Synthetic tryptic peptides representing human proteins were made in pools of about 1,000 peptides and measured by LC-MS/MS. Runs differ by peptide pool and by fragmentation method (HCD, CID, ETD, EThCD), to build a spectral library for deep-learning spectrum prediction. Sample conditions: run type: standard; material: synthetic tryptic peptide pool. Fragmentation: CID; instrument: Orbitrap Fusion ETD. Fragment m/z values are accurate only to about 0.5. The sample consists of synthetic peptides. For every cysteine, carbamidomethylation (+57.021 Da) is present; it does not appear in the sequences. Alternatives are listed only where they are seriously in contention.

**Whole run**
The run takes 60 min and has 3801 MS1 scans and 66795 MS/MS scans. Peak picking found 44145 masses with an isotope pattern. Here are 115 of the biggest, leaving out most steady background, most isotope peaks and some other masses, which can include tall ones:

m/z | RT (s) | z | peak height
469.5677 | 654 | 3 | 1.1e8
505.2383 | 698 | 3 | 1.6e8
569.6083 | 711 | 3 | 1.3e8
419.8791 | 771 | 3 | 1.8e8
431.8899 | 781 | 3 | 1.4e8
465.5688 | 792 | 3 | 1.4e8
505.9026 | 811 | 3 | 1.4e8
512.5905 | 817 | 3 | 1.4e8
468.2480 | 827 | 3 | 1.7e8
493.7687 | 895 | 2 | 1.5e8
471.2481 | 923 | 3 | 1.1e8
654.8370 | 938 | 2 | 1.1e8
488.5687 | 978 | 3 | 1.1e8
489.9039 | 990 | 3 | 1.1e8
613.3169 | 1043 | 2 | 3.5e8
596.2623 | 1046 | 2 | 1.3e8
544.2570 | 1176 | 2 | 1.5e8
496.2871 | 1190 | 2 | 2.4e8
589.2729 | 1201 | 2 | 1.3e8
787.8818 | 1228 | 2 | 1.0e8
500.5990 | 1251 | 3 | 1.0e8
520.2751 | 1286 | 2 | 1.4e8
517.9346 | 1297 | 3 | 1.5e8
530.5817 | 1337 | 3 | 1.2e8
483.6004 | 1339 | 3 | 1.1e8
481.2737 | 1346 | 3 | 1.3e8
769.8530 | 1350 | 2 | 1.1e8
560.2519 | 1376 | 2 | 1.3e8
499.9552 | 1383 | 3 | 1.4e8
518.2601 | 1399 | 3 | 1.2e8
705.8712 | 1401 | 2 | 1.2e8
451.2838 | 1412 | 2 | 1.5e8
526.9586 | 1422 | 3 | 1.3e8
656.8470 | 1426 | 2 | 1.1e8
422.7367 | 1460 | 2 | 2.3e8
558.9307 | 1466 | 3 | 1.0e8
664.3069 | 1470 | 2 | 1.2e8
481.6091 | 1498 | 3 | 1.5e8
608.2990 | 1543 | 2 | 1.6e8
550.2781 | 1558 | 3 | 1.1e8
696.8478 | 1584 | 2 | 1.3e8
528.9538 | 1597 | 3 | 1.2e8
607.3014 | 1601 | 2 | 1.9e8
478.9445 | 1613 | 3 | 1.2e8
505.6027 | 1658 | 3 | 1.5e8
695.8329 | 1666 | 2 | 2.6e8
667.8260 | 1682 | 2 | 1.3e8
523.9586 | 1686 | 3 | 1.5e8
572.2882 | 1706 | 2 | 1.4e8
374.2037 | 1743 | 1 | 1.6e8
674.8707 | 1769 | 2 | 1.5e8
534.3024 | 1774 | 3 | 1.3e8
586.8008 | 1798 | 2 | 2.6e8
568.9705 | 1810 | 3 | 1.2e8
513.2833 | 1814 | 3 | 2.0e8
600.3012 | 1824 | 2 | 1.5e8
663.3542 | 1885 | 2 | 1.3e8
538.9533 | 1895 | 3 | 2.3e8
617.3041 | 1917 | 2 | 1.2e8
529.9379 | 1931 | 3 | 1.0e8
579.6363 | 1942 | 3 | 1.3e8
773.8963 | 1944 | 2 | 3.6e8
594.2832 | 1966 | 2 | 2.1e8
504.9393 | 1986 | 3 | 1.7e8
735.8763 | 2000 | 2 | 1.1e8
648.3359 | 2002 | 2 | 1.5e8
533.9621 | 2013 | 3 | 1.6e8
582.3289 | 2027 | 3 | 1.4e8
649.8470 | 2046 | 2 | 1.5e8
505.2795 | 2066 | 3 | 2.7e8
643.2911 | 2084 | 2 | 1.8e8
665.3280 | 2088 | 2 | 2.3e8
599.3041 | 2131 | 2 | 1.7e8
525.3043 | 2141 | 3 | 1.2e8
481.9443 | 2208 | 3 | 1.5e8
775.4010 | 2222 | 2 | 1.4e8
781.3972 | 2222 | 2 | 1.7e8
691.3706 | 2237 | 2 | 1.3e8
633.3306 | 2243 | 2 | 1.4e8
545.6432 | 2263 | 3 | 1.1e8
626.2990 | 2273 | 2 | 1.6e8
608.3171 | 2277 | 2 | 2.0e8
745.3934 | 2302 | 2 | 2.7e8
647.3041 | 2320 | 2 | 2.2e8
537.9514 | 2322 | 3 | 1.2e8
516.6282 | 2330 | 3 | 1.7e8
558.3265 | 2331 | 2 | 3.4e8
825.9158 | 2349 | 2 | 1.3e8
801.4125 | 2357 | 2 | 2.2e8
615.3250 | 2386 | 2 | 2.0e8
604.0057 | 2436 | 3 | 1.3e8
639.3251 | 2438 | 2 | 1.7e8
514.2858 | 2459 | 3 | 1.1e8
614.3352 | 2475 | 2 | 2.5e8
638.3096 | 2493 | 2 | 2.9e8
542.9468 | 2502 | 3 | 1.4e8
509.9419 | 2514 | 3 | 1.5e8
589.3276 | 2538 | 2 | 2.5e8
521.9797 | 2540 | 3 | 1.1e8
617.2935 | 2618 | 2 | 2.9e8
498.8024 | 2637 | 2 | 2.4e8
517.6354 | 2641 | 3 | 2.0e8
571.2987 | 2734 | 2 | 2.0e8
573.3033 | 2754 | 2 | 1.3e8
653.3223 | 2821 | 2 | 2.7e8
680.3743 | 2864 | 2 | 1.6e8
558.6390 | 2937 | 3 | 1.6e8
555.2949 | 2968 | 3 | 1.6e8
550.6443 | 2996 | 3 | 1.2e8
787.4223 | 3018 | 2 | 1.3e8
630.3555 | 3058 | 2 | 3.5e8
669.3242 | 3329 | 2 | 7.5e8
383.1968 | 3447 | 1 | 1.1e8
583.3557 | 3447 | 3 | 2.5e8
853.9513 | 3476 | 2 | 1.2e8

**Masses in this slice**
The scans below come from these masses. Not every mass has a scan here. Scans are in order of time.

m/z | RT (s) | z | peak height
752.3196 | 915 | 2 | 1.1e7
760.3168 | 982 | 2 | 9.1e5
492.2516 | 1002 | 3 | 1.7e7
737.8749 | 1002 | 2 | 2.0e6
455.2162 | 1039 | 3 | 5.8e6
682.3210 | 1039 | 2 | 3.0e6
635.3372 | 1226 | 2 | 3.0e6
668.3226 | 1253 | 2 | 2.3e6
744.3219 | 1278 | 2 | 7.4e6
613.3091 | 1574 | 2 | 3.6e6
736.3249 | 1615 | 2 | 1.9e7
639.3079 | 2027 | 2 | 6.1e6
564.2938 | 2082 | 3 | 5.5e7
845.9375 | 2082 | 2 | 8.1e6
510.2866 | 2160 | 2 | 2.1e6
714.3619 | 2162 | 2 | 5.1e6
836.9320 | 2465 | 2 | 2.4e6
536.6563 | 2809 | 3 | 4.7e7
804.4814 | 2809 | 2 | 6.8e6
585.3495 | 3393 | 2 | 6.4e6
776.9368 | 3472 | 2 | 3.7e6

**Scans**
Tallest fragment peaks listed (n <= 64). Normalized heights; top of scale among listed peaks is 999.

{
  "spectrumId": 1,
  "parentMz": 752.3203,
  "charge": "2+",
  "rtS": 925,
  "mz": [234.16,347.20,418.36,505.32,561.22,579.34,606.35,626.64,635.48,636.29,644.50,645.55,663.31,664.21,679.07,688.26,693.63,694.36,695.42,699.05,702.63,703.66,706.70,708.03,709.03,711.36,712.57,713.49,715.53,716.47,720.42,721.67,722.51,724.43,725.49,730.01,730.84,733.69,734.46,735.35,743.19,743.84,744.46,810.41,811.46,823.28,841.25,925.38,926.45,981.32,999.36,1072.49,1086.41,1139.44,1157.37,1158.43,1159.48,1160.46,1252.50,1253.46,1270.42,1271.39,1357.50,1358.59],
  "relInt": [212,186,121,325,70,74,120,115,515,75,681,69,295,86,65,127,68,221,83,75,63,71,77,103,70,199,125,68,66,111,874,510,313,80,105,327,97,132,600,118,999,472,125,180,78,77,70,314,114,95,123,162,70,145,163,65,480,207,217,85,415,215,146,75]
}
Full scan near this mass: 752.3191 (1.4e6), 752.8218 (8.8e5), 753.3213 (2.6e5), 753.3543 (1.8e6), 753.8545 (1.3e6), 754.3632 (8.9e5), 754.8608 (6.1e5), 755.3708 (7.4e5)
Peak annotations: 234.16 y2 +SK, 347.20 y3 +L, 418.36 y4 +A, 505.32 y5 +S, 606.35 y6 +T, 663.31 y7 +G, 810.41 y8 +M[Oxidation], 925.38 y9 +D, 1072.49 y10 +M[Oxidation], 1159.48 y11 +S, 644.50 y12²⁺ +Q, 694.36 b6, 841.25 b7 +M[Oxidation], 999.36 b9 +GT, 1086.41 b10 +S, 1157.37 b11 +A, 1270.42 b12 +L, 1357.50 b13 +S, 561.22 b5-H2O, 823.28 b7-H2O, 981.32 b9-H2O, 1139.44 b11-H2O, 1252.50 b12-H2O, 743.19 parent-H2O²⁺, 664.21 y7 iso1, 695.42 b6 iso1, 811.46 y8 iso1, 926.45 y9 iso1, 1158.43 b11 iso1, 1160.46 y11 iso1, 1271.39 b12 iso1, 1358.59 b13 iso1
Candidates, best first:
* SEQSM[Oxidation]DM[Oxidation]GTSALSK (confidence 99%)

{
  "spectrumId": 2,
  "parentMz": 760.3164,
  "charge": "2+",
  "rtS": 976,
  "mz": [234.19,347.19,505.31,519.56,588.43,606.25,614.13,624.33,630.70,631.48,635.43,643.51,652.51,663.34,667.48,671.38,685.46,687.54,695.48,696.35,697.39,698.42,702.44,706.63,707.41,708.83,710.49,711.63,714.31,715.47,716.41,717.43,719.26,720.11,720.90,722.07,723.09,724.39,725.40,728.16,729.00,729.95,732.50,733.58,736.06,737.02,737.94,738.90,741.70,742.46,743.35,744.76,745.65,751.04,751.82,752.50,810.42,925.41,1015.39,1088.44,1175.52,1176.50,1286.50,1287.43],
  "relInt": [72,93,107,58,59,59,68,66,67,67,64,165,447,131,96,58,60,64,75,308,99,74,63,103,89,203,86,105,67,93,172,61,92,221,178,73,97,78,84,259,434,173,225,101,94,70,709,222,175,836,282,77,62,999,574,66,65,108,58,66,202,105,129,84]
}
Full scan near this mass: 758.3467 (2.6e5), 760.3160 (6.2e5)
Compared with scan 1, this peptide measures about 15.99 Da heavier. Shared peaks include that scan's y2, y3, y5, y6, y7, y8 and y9. Moved by the same mass, divided by the ion's charge: scan 1's b9 to 1015.39, b12 to 1286.50, y10 to 1088.44, y11 to 1175.52, y12²⁺ to 652.51.
Peak annotations: 234.19 y2 +SK, 347.19 y3 +L, 505.31 y5 +SA, 606.25 y6 +T, 663.34 y7 +G, 810.42 y8 +M[Oxidation], 925.41 y9 +D, 1088.44 y10 +M[Dioxidation], 1175.52 y11 +S, 652.51 y12²⁺ +Q, 1015.39 b9, 1286.50 b12 +SAL, 751.04 parent-H2O²⁺, 1176.50 y11 iso1, 1287.43 b12 iso1
Candidates, best first:
* SEQSM[Dioxidation]DM[Oxidation]GTSALSK (confidence 90%)

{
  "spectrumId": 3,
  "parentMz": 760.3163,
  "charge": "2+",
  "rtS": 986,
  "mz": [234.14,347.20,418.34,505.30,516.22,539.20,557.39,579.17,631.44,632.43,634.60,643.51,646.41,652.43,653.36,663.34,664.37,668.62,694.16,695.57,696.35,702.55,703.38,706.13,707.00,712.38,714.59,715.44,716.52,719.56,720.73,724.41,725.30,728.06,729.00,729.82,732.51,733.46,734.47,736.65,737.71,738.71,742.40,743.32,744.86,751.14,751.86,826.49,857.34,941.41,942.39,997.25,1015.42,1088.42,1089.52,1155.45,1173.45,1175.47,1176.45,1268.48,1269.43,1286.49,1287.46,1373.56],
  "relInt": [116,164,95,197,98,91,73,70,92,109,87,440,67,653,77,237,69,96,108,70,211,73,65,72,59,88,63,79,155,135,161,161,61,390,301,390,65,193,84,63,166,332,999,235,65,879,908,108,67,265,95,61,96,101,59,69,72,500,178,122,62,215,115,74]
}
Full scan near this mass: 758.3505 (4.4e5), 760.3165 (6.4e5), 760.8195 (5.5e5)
The same precursor as scan 2 and at about the same time. A modification may sit on another residue here, which would move the fragments between the two sites. Shared peaks include scan 2's b12, y2, y3, y5, y7, y10, y11 and y12²⁺.
Peak annotations: 234.14 y2 +SK, 347.20 y3 +L, 418.34 y4 +A, 505.30 y5 +S, 663.34 y7 +GT, 826.49 y8 +M[Dioxidation], 941.41 y9 +D, 1088.42 y10 +M[Oxidation], 1175.47 y11 +S, 652.43 y12²⁺ +Q, 579.17 b5, 694.16 b6 +D, 857.34 b7 +M[Dioxidation], 1015.42 b9 +GT, 1173.45 b11 +SA, 1286.49 b12 +L, 1373.56 b13 +S, 646.41 y7-NH3, 997.25 b9-H2O, 1155.45 b11-H2O, 1268.48 b12-H2O, 751.14 parent-H2O²⁺, 664.37 y7 iso1, 942.39 y9 iso1, 1089.52 y10 iso1, 1176.45 y11 iso1, 1287.46 b12 iso1
Candidates, best first:
* SEQSM[Oxidation]DM[Dioxidation]GTSALSK (confidence 90%)

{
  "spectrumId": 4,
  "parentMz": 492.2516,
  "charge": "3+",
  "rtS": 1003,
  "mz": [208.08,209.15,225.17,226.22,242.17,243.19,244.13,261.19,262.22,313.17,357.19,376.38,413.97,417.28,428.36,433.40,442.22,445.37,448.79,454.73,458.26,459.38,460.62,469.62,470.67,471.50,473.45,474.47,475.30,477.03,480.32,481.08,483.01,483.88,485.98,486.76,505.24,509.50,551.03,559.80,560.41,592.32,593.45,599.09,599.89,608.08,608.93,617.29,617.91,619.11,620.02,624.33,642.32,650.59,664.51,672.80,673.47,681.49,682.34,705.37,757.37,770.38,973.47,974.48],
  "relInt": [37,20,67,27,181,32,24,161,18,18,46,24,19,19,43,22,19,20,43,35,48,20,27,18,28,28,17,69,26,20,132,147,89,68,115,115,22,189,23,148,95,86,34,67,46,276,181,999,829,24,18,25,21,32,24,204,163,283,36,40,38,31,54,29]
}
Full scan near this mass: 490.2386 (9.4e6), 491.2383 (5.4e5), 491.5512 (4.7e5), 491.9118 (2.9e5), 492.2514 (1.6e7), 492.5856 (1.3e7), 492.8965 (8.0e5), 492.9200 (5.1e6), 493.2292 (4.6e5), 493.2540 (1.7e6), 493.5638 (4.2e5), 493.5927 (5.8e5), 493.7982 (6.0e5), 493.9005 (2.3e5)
Peak annotations: 261.19 y2 +NK, 376.38 y3 +D, 505.24 y4 +E, 592.32 y5 +S, 705.37 y6 +I, 509.50 y9²⁺ +PSK, 559.80 y10²⁺ +T, 617.29 y11²⁺ +D, 681.49 y12²⁺ +Q, 242.17 b2 +LQ, 357.19 b3 +D, 458.26 b4 +T, 642.32 b6 +PS, 770.38 b7 +K, 485.98 b9²⁺ +IS, 608.08 b11²⁺ +ED, 225.17 b2-NH3, 624.33 b6-H2O, 672.80 y12-NH3²⁺ or y12-H2O²⁺, 459.38 b4 iso1, 593.45 y5 iso1
Candidates, best first:
* LQDTPSKISEDNK (confidence 99%)

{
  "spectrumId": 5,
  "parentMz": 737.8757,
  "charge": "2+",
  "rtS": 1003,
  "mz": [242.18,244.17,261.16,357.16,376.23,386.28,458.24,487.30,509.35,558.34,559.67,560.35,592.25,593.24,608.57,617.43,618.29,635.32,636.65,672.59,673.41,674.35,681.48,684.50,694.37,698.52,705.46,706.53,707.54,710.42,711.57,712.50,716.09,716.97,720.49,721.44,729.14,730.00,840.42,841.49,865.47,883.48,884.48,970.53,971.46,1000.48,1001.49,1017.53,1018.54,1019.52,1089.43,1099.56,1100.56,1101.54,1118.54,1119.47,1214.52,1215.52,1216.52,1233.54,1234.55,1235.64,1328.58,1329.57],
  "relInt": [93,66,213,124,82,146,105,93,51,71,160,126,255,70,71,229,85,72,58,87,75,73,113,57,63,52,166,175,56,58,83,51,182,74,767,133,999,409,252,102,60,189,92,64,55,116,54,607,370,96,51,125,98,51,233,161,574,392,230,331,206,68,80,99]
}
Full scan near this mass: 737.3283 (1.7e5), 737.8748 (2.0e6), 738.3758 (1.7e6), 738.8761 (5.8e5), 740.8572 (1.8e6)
Same neutral mass as scan 4, in a different charge state and at about the same time. The peaks in common include that scan's b4, y2, y3, y5, y6, y9²⁺, y11²⁺ and y12²⁺.
Peak annotations: 261.16 y2 +NK, 376.23 y3 +D, 592.25 y5 +SE, 705.46 y6 +I, 1017.53 y9 +PSK, 509.35 y9²⁺, 1118.54 y10 +T, 1233.54 y11 +D, 617.43 y11²⁺, 681.48 y12²⁺ +Q, 242.18 b2 +LQ, 357.16 b3 +D, 458.24 b4 +T, 883.48 b8, 970.53 b9 +S, 1099.56 b10 +E, 1214.52 b11 +D, 1328.58 b12 +N, 244.17 y2-NH3, 487.30 y4-H2O, 1000.48 y9-NH3, 865.47 b8-H2O, 729.14 parent-H2O²⁺, 593.24 y5 iso1, 884.48 b8 iso1, 1001.49 y9-NH3 iso1, 1018.54 y9 iso1, 1119.47 y10 iso1, 1215.52 b11 iso1, 1234.55 y11 iso1
Candidates, best first:
* LQDTPSKISEDNK (confidence 99%)

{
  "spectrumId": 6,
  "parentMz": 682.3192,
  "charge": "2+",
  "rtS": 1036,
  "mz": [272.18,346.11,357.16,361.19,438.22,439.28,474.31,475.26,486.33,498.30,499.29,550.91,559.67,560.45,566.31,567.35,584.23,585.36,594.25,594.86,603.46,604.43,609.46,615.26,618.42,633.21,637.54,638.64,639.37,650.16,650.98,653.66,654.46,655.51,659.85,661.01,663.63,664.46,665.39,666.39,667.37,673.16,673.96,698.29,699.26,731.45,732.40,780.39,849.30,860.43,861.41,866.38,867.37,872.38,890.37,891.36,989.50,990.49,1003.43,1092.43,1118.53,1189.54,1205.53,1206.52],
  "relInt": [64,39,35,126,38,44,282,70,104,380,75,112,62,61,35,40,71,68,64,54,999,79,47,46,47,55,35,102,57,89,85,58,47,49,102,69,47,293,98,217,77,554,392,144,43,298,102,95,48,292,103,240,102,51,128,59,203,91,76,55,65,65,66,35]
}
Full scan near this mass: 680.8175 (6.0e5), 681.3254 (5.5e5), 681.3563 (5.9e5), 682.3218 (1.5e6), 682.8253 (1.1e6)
Peak annotations: 361.19 y3 +GER, 474.31 y4 +L, 731.45 y6 +KE, 860.43 y7 +E, 989.50 y8 +E, 1118.53 y9 +E, 1205.53 y10 +S, 633.21 b6, 890.37 b8 +KE, 1003.43 b9 +L, 1189.54 b11 +GE, 550.91 y9-H2O²⁺, 357.16 b4-H2O, 615.26 b6-H2O, 872.38 b8-H2O, 486.33 b5-H2O or y8-H2O²⁺, 603.46 y5 or y10²⁺, 673.16 parent-H2O²⁺, 475.26 y4 iso1, 732.40 y6 iso1, 861.41 y7 iso1, 891.36 b8 iso1, 990.49 y8 iso1, 1206.52 y10 iso1
Candidates, best first:
* SASEEEKELGER (confidence 99%)

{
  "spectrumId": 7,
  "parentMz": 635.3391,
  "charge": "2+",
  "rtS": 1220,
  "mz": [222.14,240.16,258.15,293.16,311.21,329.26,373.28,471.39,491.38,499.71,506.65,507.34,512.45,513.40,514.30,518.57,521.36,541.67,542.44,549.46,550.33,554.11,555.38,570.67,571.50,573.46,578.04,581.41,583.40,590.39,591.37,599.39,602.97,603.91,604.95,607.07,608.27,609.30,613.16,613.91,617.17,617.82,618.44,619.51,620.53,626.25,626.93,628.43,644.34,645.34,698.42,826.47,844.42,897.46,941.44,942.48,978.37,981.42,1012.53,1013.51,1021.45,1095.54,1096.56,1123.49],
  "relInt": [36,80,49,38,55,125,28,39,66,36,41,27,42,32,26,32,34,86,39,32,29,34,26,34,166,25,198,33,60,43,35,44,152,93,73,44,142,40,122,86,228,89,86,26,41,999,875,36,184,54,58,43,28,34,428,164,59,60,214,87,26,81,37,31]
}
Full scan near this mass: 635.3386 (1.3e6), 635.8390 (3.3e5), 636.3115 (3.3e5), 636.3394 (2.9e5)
Peak annotations: 373.28 y3 +PEK, 644.34 y6 +PSS, 844.42 y8 +SL, 941.44 y9 +P, 471.39 y9²⁺, 1012.53 y10 +A, 329.26 b3 +EKA, 897.46 b9, 826.47 y8-H2O, 240.16 b2-H2O, 311.21 b3-H2O, 608.27 b6-H2O, 1095.54 a11, 645.34 y6 iso1, 942.48 y9 iso1, 1013.51 y10 iso1
Candidates, best first:
* EKAPSLPSSPEK (confidence 99%)

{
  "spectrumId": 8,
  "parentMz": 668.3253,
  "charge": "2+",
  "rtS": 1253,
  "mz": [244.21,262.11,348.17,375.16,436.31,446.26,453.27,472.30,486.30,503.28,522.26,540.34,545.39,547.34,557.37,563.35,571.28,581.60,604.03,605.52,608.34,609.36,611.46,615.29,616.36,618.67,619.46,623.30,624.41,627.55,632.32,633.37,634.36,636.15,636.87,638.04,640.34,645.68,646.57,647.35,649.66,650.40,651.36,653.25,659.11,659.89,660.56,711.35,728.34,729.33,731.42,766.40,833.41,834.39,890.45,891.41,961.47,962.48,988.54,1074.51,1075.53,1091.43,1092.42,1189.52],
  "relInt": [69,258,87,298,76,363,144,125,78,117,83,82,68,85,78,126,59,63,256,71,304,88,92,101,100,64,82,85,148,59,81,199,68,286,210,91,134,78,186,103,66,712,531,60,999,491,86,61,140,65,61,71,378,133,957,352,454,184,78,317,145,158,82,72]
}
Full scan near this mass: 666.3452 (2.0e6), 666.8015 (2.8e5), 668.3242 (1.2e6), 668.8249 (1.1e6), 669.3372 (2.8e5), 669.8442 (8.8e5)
Peak annotations: 348.17 y4, 608.34 y6 +PY, 833.41 y8 +PQ, 890.45 y9 +G, 961.47 y10 +A, 1074.51 y11 +L, 611.46 y12²⁺ +M[Oxidation], 262.11 b2 +NM[Oxidation], 375.16 b3 +L, 446.26 b4 +A, 503.28 b5 +G, 728.34 b7 +PQ, 988.54 b9 +PY, 1189.52 b12 +GGS, 244.21 b2-H2O, 486.30 b5-NH3, 711.35 b7-NH3, 659.11 parent-H2O²⁺, 609.36 y6 iso1, 729.33 b7 iso1, 834.39 y8 iso1, 891.41 y9 iso1, 962.48 y10 iso1, 1075.53 y11 iso1
Candidates, best first:
* NM[Oxidation]LAGPQPYGGSK (confidence 99%)

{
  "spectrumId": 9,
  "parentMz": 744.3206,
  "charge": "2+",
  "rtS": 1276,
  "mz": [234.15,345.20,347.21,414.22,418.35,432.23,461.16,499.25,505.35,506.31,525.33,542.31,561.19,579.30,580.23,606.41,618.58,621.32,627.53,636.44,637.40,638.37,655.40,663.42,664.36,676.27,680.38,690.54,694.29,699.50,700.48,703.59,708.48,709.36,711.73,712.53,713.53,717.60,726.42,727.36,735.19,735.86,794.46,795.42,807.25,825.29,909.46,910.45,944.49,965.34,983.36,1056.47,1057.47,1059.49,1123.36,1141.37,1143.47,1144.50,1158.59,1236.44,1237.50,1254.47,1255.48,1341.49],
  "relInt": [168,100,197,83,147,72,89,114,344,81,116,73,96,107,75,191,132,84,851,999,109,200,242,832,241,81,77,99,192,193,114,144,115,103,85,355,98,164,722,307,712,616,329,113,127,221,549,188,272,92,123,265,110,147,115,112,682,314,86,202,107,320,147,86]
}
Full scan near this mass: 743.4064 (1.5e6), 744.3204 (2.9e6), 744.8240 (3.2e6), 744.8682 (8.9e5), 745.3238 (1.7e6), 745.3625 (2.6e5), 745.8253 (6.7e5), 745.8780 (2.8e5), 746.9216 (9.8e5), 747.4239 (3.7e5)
Against scan 1, the neutral mass is about 16.00 Da lighter. Recurring here: that scan's b6, y2, y3, y4, y5, y6 and y7. Moved by the same mass: that scan's b7 to 825.29, b9 to 983.36, b11 to 1141.37, b12 to 1254.47, b13 to 1341.49.
Peak annotations: 234.15 y2 +SK, 347.21 y3 +L, 418.35 y4 +A, 505.35 y5 +S, 606.41 y6 +T, 663.42 y7 +G, 794.46 y8 +M, 909.46 y9 +D, 1056.47 y10 +M[Oxidation], 1143.47 y11 +S, 636.44 y12²⁺ +Q, 345.20 b3 +SEQ, 432.23 b4 +S, 579.30 b5 +M[Oxidation], 694.29 b6 +D, 825.29 b7 +M, 983.36 b9 +GT, 1141.37 b11 +SA, 1254.47 b12 +L, 1341.49 b13 +S, 414.22 b4-H2O, 561.19 b5-H2O, 676.27 b6-H2O, 807.25 b7-H2O, 965.34 b9-H2O, 1123.36 b11-H2O, 1236.44 b12-H2O, 735.19 parent-H2O²⁺, 506.31 y5 iso1, 664.36 y7 iso1, 795.42 y8 iso1, 910.45 y9 iso1, 1057.47 y10 iso1, 1144.50 y11 iso1, 1255.48 b12 iso1
Candidates, best first:
* SEQSM[Oxidation]DMGTSALSK (confidence 99%)

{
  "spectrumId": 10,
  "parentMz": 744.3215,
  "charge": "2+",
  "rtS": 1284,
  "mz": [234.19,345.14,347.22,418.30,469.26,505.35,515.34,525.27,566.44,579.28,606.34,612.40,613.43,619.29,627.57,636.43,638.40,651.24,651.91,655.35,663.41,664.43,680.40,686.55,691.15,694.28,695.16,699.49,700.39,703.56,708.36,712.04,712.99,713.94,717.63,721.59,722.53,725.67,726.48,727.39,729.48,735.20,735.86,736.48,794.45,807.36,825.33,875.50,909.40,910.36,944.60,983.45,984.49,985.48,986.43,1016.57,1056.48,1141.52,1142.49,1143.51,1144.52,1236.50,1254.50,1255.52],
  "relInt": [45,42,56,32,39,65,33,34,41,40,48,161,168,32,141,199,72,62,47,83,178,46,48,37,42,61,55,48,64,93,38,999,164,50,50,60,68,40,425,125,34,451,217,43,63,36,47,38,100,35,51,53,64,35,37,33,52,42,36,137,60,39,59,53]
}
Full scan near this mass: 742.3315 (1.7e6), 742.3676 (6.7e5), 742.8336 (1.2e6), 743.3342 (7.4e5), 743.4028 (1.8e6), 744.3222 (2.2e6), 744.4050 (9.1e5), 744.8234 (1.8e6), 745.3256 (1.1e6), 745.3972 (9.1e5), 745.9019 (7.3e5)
Same precursor as scan 9 and at about the same time. Recurring here: that scan's y5, y6, y7, y8, y9, y10, y11 and y12²⁺.
Peak annotations: 234.19 y2 +SK, 347.22 y3 +L, 418.30 y4 +A, 505.35 y5 +S, 606.34 y6 +T, 663.41 y7 +G, 794.45 y8 +M, 909.40 y9 +D, 1056.48 y10 +M[Oxidation], 1143.51 y11 +S, 636.43 y12²⁺ +Q, 345.14 b3 +SEQ, 579.28 b5 +SM[Oxidation], 694.28 b6 +D, 825.33 b7 +M, 983.45 b9 +GT, 1141.52 b11 +SA, 1254.50 b12 +L, 627.57 y12-H2O²⁺, 807.36 b7-H2O, 1236.50 b12-H2O, 735.20 parent-H2O²⁺, 664.43 y7 iso1, 910.36 y9 iso1, 1142.49 b11 iso1, 1144.52 y11 iso1, 1255.52 b12 iso1
Candidates, best first:
* SEQSM[Oxidation]DMGTSALSK (confidence 99%)

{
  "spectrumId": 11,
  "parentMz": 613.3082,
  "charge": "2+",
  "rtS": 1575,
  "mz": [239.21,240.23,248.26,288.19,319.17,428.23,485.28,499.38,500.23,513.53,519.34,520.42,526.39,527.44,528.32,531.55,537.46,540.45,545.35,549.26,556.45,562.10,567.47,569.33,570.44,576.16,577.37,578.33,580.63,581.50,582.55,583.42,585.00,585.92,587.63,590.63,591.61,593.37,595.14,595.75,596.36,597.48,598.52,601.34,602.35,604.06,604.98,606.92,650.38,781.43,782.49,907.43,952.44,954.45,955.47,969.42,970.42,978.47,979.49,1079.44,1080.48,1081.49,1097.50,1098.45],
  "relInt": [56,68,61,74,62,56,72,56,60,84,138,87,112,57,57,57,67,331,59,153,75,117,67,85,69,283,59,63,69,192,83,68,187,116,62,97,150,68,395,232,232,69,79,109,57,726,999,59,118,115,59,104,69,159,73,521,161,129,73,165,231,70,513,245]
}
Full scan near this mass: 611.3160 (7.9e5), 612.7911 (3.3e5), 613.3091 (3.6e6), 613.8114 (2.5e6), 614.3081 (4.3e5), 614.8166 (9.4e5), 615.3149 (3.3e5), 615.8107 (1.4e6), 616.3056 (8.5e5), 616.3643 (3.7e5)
Peak annotations: 248.26 y2 +TK, 319.17 y3 +A, 519.34 y5 +SI, 650.38 y6 +M, 781.43 y7 +M, 969.42 y9 +GM, 485.28 y9²⁺, 1097.50 y10 +Q, 549.26 y10²⁺, 576.16 b5, 907.43 b8 +MSI, 978.47 b9 +A, 1079.44 b10 +T, 952.44 y9-NH3, 1080.48 y10-NH3, 239.21 b2-H2O, 240.23 b2-NH3, 428.23 b4-NH3, 540.45 b10²⁺ or y10-H2O²⁺, 604.06 parent-H2O²⁺, 782.49 y7 iso1, 970.42 y9 iso1, 979.49 b9 iso1, 1081.49 y10-NH3 iso1, 1098.45 y10 iso1
Candidates, best first:
* KQGMMMSIATK (confidence 99%)

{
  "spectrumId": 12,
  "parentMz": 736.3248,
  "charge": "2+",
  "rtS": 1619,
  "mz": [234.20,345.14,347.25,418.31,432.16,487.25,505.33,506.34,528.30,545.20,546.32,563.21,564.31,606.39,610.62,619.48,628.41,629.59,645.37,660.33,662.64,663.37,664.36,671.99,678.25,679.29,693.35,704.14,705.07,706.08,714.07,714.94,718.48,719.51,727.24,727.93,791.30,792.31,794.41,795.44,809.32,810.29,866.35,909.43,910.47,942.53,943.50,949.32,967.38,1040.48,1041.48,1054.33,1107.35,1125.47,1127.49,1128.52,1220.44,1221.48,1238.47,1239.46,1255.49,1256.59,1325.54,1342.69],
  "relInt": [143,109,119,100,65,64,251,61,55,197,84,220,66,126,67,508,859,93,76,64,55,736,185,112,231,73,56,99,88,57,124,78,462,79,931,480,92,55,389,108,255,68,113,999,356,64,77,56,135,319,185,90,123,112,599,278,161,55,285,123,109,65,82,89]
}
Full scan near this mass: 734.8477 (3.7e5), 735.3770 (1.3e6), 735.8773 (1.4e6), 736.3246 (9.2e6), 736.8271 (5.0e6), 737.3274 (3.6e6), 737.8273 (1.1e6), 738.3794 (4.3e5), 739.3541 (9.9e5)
Compared with scan 9, this peptide measures about 15.99 Da lighter. The peaks in common include that scan's y2, y3, y4, y5, y6, y7, y8 and y9. Moved by the same mass: scan 9's b5 to 563.21, b6 to 678.25, b7 to 809.32, b9 to 967.38, b11 to 1125.47.
Peak annotations: 234.20 y2 +SK, 347.25 y3 +L, 418.31 y4 +A, 505.33 y5 +S, 606.39 y6 +T, 663.37 y7 +G, 794.41 y8 +M, 909.43 y9 +D, 1040.48 y10 +M, 1127.49 y11 +S, 1255.49 y12 +Q, 628.41 y12²⁺, 345.14 b3 +SEQ, 432.16 b4 +S, 563.21 b5 +M, 678.25 b6 +D, 809.32 b7 +M, 866.35 b8 +G, 967.38 b9 +T, 1054.33 b10 +S, 1125.47 b11 +A, 1238.47 b12 +L, 1325.54 b13 +S, 487.25 y5-H2O, 645.37 y7-H2O, 619.48 y12-H2O²⁺, 545.20 b5-H2O, 660.33 b6-H2O, 791.30 b7-H2O, 949.32 b9-H2O, 1107.35 b11-H2O, 1220.44 b12-H2O, 727.24 parent-H2O²⁺, 506.34 y5 iso1, 546.32 b5-H2O iso1, 664.36 y7 iso1, 679.29 b6 iso1, 795.44 y8 iso1, 810.29 b7 iso1, 910.47 y9 iso1, 1041.48 y10 iso1, 1128.52 y11 iso1, 1239.46 b12 iso1, 1256.59 y12 iso1
Candidates, best first:
* SEQSMDMGTSALSK (confidence 99%)

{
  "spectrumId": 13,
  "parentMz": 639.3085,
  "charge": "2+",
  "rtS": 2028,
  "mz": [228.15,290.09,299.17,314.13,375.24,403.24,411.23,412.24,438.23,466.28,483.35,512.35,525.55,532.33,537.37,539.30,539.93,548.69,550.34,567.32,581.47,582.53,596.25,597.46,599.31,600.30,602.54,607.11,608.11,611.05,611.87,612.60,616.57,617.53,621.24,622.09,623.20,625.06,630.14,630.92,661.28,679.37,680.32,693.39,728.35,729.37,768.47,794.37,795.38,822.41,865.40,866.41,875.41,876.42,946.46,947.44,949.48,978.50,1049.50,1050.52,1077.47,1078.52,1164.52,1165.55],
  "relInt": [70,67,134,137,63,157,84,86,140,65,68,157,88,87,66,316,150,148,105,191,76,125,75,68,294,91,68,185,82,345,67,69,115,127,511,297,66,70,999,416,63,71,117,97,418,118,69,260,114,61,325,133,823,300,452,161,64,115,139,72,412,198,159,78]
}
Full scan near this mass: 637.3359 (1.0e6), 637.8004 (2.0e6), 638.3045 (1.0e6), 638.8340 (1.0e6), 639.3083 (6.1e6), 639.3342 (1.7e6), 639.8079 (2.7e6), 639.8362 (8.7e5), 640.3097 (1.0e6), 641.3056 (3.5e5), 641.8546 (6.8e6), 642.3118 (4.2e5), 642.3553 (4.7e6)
Peak annotations: 411.23 y3 +TYK, 512.35 y4 +T, 599.31 y5 +S, 728.35 y6 +E, 875.41 y7 +F, 438.23 y7²⁺, 946.46 y8 +A, 1077.47 y9 +M, 539.30 y9²⁺, 1164.52 y10 +S, 403.24 b4, 550.34 b5 +F, 679.37 b6 +E, 314.13 b3-H2O, 532.33 b5-H2O, 661.28 b6-H2O, 375.24 a4, 630.14 parent-H2O²⁺, 600.30 y5 iso1, 729.37 y6 iso1, 876.42 y7 iso1, 947.44 y8 iso1, 1078.52 y9 iso1, 1165.55 y10 iso1
Candidates, best first:
* ISMAFESTTYK (confidence 99%)

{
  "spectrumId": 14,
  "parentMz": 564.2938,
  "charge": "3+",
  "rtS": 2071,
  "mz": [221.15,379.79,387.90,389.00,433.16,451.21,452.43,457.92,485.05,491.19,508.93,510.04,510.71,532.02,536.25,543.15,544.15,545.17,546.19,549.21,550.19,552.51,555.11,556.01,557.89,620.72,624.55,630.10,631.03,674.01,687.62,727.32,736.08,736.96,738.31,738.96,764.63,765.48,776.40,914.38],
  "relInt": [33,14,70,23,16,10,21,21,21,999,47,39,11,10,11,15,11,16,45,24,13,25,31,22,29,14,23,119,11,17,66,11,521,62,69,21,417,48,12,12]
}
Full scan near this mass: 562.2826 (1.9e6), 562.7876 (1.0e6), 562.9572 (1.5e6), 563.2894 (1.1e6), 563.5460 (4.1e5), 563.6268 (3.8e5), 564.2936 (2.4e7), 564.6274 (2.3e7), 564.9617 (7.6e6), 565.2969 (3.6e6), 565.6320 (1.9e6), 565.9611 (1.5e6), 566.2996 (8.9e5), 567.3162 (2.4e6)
Peak annotations: 387.90 y6²⁺, 452.43 y7²⁺ +E, 508.93 y8²⁺ +I, 630.10 y10²⁺ +EI, 687.62 y11²⁺ +D, 736.08 y12²⁺ +P, 491.19 y12³⁺, 764.63 y13²⁺ +G, 221.15 b2 +YG
Candidates, best first:
* YGPDEIIEERIQTK (confidence 99%)

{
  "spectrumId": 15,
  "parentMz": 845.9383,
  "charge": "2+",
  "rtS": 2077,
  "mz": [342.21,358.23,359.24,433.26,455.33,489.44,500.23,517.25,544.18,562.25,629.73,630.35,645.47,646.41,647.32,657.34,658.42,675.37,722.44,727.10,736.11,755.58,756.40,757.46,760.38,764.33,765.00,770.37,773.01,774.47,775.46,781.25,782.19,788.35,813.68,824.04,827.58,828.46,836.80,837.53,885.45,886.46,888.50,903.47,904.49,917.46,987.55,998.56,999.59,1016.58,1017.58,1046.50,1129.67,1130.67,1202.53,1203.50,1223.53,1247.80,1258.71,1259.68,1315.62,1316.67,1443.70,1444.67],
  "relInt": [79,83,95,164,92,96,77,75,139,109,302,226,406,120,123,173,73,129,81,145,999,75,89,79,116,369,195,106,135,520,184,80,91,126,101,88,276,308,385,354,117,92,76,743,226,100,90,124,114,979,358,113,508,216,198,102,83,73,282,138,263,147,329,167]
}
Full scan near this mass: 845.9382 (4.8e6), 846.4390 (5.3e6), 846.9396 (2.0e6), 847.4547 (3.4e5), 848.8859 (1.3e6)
Same neutral mass as scan 14, at another charge and at about the same time. The peaks in common include that scan's y10²⁺, y12²⁺ and y13²⁺.
Peak annotations: 489.44 y4, 645.47 y5 +R, 774.47 y6 +E, 903.47 y7 +E, 1016.58 y8 +I, 1129.67 y9 +I, 1258.71 y10 +E, 629.73 y10²⁺, 736.11 y12²⁺ +PD, 764.33 y13²⁺ +G, 433.26 b4, 562.25 b5 +E, 675.37 b6 +I, 788.35 b7 +I, 917.46 b8 +E, 1046.50 b9 +E, 1202.53 b10 +R, 1315.62 b11 +I, 1443.70 b12 +Q, 722.44 b12²⁺, 773.01 b13²⁺ +T, 358.23 y3-H2O, 359.24 y3-NH3, 756.40 y6-H2O, 885.45 y7-H2O, 998.56 y8-H2O, 755.58 y13-H2O²⁺, 544.18 b5-H2O, 657.34 b6-H2O, 770.37 b7-H2O, 647.32 a6, 760.38 a7, 836.80 parent-H2O²⁺, 646.41 y5 iso1, 658.42 b6-H2O iso1, 775.46 y6 iso1, 904.49 y7 iso1, 1017.58 y8 iso1, 1130.67 y9 iso1, 1203.50 b10 iso1, 1259.68 y10 iso1, 1316.67 b11 iso1, 1444.67 b12 iso1
Candidates, best first:
* YGPDEIIEERIQTK (confidence 99%)

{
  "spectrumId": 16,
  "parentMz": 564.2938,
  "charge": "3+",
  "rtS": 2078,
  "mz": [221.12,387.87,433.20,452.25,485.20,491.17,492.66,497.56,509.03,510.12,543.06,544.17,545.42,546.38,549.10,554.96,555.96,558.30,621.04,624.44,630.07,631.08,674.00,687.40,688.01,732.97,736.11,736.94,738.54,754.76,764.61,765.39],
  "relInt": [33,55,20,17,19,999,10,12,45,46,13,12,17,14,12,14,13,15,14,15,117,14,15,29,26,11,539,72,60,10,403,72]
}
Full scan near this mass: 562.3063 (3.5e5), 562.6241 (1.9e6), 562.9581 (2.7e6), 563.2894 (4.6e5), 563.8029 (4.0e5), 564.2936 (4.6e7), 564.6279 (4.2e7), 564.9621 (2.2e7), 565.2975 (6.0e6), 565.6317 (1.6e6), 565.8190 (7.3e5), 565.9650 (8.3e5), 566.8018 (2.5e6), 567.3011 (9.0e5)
Same precursor as scan 14 and at about the same time. Recurring here: scan 14's b2, y6²⁺, y8²⁺, y10²⁺, y11²⁺, y12²⁺, y12³⁺ and y13²⁺.
Peak annotations: 387.87 y6²⁺, 509.03 y8²⁺ +IE, 630.07 y10²⁺ +EI, 687.40 y11²⁺ +D, 736.11 y12²⁺ +P, 491.17 y12³⁺, 764.61 y13²⁺ +G, 510.12 y13³⁺, 221.12 b2 +YG
Candidates, best first:
* YGPDEIIEERIQTK (confidence 99%)

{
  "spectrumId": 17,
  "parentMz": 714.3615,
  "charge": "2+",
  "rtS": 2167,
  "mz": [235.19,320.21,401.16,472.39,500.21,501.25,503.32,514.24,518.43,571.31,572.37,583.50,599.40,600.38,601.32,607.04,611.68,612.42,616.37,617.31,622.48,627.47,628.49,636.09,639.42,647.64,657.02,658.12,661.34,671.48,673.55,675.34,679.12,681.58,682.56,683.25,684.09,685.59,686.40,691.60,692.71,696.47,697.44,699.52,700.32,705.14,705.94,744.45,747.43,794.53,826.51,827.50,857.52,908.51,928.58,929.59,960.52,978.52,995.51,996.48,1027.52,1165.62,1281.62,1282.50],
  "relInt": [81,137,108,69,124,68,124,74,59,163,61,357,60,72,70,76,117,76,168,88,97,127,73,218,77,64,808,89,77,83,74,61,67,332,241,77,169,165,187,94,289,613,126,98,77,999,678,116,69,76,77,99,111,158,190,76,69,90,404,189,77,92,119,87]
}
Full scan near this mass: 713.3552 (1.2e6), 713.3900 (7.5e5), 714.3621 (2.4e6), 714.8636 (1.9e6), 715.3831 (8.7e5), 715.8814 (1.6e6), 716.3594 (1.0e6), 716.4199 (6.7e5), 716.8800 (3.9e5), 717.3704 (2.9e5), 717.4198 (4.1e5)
Peak annotations: 518.43 y4, 681.58 y5 +Y, 794.53 y6 +L, 908.51 y7 +N, 995.51 y8 +S, 1165.62 y10 +GL, 583.50 y10²⁺, 657.02 y11²⁺ +F, 320.21 b3 +DFG, 747.43 b7, 1281.62 b11, 500.21 y4-H2O, 978.52 y8-NH3, 616.37 b6-H2O, 235.19 a2, 705.14 parent-H2O²⁺, 996.48 y8 iso1, 1282.50 b11 iso1
Candidates, best first:
* DFGLSNLYQKDK (confidence 99%)

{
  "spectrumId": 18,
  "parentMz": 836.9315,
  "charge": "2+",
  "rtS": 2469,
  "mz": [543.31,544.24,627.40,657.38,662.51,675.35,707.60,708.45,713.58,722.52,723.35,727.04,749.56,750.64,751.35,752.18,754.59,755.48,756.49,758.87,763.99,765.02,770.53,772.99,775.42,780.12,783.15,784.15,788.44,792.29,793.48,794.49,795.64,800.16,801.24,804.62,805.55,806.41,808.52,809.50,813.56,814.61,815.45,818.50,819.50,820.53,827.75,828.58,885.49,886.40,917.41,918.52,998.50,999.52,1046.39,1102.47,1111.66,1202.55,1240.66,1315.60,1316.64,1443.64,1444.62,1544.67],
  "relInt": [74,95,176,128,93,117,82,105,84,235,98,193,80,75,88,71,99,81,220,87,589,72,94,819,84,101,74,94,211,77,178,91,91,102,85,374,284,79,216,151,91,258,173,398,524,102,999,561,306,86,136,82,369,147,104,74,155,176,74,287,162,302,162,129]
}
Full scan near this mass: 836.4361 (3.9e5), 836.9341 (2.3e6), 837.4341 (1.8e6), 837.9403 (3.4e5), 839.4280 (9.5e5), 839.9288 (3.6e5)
Peak annotations: none
Candidates, best first: not identified

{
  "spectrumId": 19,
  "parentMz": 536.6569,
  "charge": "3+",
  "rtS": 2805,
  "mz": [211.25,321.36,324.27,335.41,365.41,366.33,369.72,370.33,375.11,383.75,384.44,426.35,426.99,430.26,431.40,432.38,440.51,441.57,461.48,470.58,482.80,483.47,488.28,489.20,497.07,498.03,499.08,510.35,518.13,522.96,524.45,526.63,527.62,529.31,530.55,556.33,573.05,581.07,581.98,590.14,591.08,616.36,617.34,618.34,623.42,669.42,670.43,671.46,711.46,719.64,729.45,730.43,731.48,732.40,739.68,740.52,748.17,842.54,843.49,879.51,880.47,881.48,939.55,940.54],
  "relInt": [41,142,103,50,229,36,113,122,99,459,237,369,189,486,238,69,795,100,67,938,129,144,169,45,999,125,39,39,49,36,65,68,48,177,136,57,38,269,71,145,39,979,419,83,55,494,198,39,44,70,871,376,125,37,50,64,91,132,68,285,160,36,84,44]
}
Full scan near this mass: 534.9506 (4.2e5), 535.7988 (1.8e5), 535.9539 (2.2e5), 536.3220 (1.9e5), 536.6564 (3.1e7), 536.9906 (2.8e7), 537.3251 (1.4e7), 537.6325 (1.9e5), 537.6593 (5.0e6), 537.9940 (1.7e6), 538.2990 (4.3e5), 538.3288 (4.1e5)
Peak annotations: 430.26 y3 +PWK, 529.31 y4 +V, 616.36 y5 +S, 729.45 y6 +L, 365.41 y6²⁺, 842.54 y7 +I, 939.55 y8 +P, 470.58 y8²⁺, 719.64 y12²⁺, 748.17 y13²⁺ +G, 556.33 b5, 669.42 b6 +L, 335.41 b6²⁺, 383.75 b7²⁺ +P, 879.51 b8 +I, 440.51 b8²⁺, 497.07 b9²⁺ +L, 590.14 b11²⁺ +SV, 711.46 y6-H2O, 581.07 b11-H2O²⁺, 617.34 y5 iso1, 670.43 b6 iso1, 730.43 y6 iso1, 843.49 y7 iso1, 880.47 b8 iso1, 940.54 y8 iso1
Candidates, best first:
* LGEKQLPILSVPWK (confidence 99%)

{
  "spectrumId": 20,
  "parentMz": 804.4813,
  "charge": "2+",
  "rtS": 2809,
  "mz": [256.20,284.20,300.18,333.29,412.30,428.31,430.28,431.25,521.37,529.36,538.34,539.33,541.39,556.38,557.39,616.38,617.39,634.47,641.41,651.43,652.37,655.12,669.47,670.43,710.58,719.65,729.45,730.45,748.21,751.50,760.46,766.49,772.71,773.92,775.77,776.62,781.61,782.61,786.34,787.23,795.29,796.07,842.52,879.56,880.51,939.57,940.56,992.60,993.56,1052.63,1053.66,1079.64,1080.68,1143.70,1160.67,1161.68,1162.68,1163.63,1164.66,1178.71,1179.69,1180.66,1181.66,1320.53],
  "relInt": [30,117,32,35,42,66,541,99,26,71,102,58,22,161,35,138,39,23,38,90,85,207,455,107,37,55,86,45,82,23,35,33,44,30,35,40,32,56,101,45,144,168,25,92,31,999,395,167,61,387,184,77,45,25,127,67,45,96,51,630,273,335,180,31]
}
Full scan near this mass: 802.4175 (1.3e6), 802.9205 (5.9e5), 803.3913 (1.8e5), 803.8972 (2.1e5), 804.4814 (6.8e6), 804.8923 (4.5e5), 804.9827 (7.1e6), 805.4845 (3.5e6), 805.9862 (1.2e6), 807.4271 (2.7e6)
Same neutral mass as scan 19, in a different charge state and at about the same time. The peaks in common include that scan's y3, y4, y5, y6, y7, y8, y12²⁺ and y13²⁺.
Peak annotations: 333.29 y2 +WK, 430.28 y3 +P, 529.36 y4 +V, 616.38 y5 +S, 729.45 y6 +L, 842.52 y7 +I, 939.57 y8 +P, 1052.63 y9 +L, 1180.66 y10 +Q, 655.12 y11²⁺ +K, 719.65 y12²⁺ +E, 748.21 y13²⁺ +G, 300.18 b3 +LGE, 428.31 b4 +K, 556.38 b5 +Q, 669.47 b6 +L, 766.49 b7 +P, 879.56 b8 +I, 992.60 b9 +L, 1079.64 b10 +S, 1178.71 b11 +V, 412.30 y3-H2O, 1163.63 y10-NH3, 538.34 b5-H2O, 651.43 b6-H2O, 1160.67 b11-H2O, 641.41 a6, 795.29 parent-H2O²⁺, 431.25 y3 iso1, 557.39 b5 iso1, 617.39 y5 iso1, 670.43 b6 iso1, 730.45 y6 iso1, 880.51 b8 iso1, 940.56 y8 iso1, 993.56 b9 iso1, 1053.66 y9 iso1, 1080.68 b10 iso1, 1164.66 y10-NH3 iso1, 1179.69 b11 iso1, 1181.66 y10 iso1
Candidates, best first:
* LGEKQLPILSVPWK (confidence 99%)

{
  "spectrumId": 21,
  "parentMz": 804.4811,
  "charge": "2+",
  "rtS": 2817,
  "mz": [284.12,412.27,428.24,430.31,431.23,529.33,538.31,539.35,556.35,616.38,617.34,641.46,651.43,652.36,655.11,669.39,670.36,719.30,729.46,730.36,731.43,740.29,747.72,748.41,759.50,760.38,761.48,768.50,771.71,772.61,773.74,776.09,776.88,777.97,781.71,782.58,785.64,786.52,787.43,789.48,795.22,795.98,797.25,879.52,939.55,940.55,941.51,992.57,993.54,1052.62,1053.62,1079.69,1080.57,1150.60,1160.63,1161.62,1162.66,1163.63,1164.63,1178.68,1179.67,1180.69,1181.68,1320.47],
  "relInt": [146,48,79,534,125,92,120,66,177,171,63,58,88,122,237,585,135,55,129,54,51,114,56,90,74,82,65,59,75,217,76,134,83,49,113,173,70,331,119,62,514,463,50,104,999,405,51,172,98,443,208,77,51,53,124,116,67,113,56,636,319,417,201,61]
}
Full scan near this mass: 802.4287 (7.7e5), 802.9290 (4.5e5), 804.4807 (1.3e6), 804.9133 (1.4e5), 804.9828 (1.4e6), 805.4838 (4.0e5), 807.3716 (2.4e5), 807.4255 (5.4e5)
The same precursor as scan 20 and at about the same time. The peaks in common include that scan's y3, y4, y5, y6, y8, y9, y10 and y11²⁺.
Peak annotations: 430.31 y3 +PWK, 529.33 y4 +V, 616.38 y5 +S, 729.46 y6 +L, 939.55 y8 +PI, 1052.62 y9 +L, 1180.69 y10 +Q, 655.11 y11²⁺ +K, 428.24 b4, 556.35 b5 +Q, 669.39 b6 +L, 879.52 b8 +PI, 992.57 b9 +L, 1079.69 b10 +S, 1178.68 b11 +V, 412.27 y3-H2O, 1163.63 y10-NH3, 538.31 b5-H2O, 651.43 b6-H2O, 652.36 b6-NH3, 748.41 b7-H2O, 1160.63 b11-H2O, 641.46 a6, 795.22 parent-H2O²⁺, 431.23 y3 iso1, 617.34 y5 iso1, 670.36 b6 iso1, 730.36 y6 iso1, 940.55 y8 iso1, 993.54 b9 iso1, 1053.62 y9 iso1, 1080.57 b10 iso1, 1164.63 y10-NH3 iso1, 1179.67 b11 iso1, 1181.68 y10 iso1
Candidates, best first:
* LGEKQLPILSVPWK (confidence 99%)

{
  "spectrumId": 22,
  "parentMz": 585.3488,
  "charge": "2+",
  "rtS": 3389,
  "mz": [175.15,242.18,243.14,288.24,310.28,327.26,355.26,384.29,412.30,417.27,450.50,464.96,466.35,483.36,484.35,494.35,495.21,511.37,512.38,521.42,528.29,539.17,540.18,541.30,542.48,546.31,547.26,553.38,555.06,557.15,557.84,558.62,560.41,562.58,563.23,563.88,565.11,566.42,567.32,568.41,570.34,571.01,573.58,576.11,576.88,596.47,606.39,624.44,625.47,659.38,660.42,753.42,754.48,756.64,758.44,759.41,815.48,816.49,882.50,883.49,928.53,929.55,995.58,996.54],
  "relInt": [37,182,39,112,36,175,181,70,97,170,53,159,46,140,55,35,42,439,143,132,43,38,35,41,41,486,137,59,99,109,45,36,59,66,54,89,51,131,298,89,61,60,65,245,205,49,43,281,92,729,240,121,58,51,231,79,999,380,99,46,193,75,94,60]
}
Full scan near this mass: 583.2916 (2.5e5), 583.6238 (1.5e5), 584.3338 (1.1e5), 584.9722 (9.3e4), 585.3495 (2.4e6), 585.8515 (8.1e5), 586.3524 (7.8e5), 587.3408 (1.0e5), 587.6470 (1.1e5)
Peak annotations: 175.15 y1 +R, 288.24 y2 +L, 417.27 y3 +E, 546.31 y4 +E, 659.38 y5 +L, 758.44 y6 +V, 815.48 y7 +G, 928.53 y8 +L, 464.96 y8²⁺, 521.42 y9²⁺ +L, 242.18 b3 +AGL, 355.26 b4 +L, 412.30 b5 +G, 511.37 b6 +V, 624.44 b7 +L, 753.42 b8 +E, 882.50 b9 +E, 995.58 b10 +L, 528.29 y4-H2O, 606.39 b7-H2O, 327.26 a4, 384.29 a5, 483.36 a6, 596.47 a7, 512.38 b6 iso1, 547.26 y4 iso1, 625.47 b7 iso1, 660.42 y5 iso1, 754.48 b8 iso1, 759.41 y6 iso1, 816.49 y7 iso1, 883.49 b9 iso1, 929.55 y8 iso1, 996.54 b10 iso1
Candidates, best first:
* AGLLGVLEELR (confidence 99%)

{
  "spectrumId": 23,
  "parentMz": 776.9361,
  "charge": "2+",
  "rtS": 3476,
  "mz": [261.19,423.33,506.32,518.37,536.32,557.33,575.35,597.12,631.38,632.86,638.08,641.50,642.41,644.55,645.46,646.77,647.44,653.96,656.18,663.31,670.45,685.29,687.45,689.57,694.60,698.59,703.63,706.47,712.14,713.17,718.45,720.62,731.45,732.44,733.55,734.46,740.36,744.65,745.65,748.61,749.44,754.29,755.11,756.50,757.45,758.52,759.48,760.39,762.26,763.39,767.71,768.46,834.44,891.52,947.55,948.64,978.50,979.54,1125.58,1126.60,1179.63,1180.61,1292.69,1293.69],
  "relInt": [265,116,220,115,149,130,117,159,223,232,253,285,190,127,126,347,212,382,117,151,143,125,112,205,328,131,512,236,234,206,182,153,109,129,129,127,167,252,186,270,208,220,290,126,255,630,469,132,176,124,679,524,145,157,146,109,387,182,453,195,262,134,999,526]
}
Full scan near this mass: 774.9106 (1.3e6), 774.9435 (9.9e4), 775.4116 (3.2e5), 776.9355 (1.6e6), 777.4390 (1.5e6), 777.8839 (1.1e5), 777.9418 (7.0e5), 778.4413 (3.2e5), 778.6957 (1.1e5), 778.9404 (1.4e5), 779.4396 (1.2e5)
Peak annotations: 261.19 y2 +LE, 891.52 y7, 978.50 y8 +S, 1125.58 y9 +F, 670.45 y11²⁺ +TL, 575.35 b5, 1179.63 b10, 1292.69 b11 +I, 646.77 b11²⁺, 703.63 b12²⁺ +L, 557.33 b5-H2O, 757.45 b7-H2O, 767.71 parent-H2O²⁺, 979.54 y8 iso1, 1126.60 y9 iso1, 1180.61 b10 iso1, 1293.69 b11 iso1
Candidates, best first:
* VNTLFSIKEFILE (confidence 99%)

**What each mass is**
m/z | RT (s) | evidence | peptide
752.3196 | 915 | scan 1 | SEQSM[Oxidation]DM[Oxidation]GTSALSK
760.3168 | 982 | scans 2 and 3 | SEQSM[Oxidation]DM[Dioxidation]GTSALSK
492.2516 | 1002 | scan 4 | LQDTPSKISEDNK
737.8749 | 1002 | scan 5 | LQDTPSKISEDNK
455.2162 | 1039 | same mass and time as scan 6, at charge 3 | SASEEEKELGER
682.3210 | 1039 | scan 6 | SASEEEKELGER
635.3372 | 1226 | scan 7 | EKAPSLPSSPEK
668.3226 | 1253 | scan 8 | NM[Oxidation]LAGPQPYGGSK
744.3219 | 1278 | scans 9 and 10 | SEQSM[Oxidation]DMGTSALSK
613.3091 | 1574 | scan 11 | KQGMMMSIATK
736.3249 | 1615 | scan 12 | SEQSMDMGTSALSK
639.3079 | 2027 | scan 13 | ISMAFESTTYK
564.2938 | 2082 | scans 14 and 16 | YGPDEIIEERIQTK
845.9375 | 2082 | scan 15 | YGPDEIIEERIQTK
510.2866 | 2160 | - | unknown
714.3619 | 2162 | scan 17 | DFGLSNLYQKDK
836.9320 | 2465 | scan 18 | unknown
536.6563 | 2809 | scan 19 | LGEKQLPILSVPWK
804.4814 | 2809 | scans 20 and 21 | LGEKQLPILSVPWK
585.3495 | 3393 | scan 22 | AGLLGVLEELR
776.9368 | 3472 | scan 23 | VNTLFSIKEFILE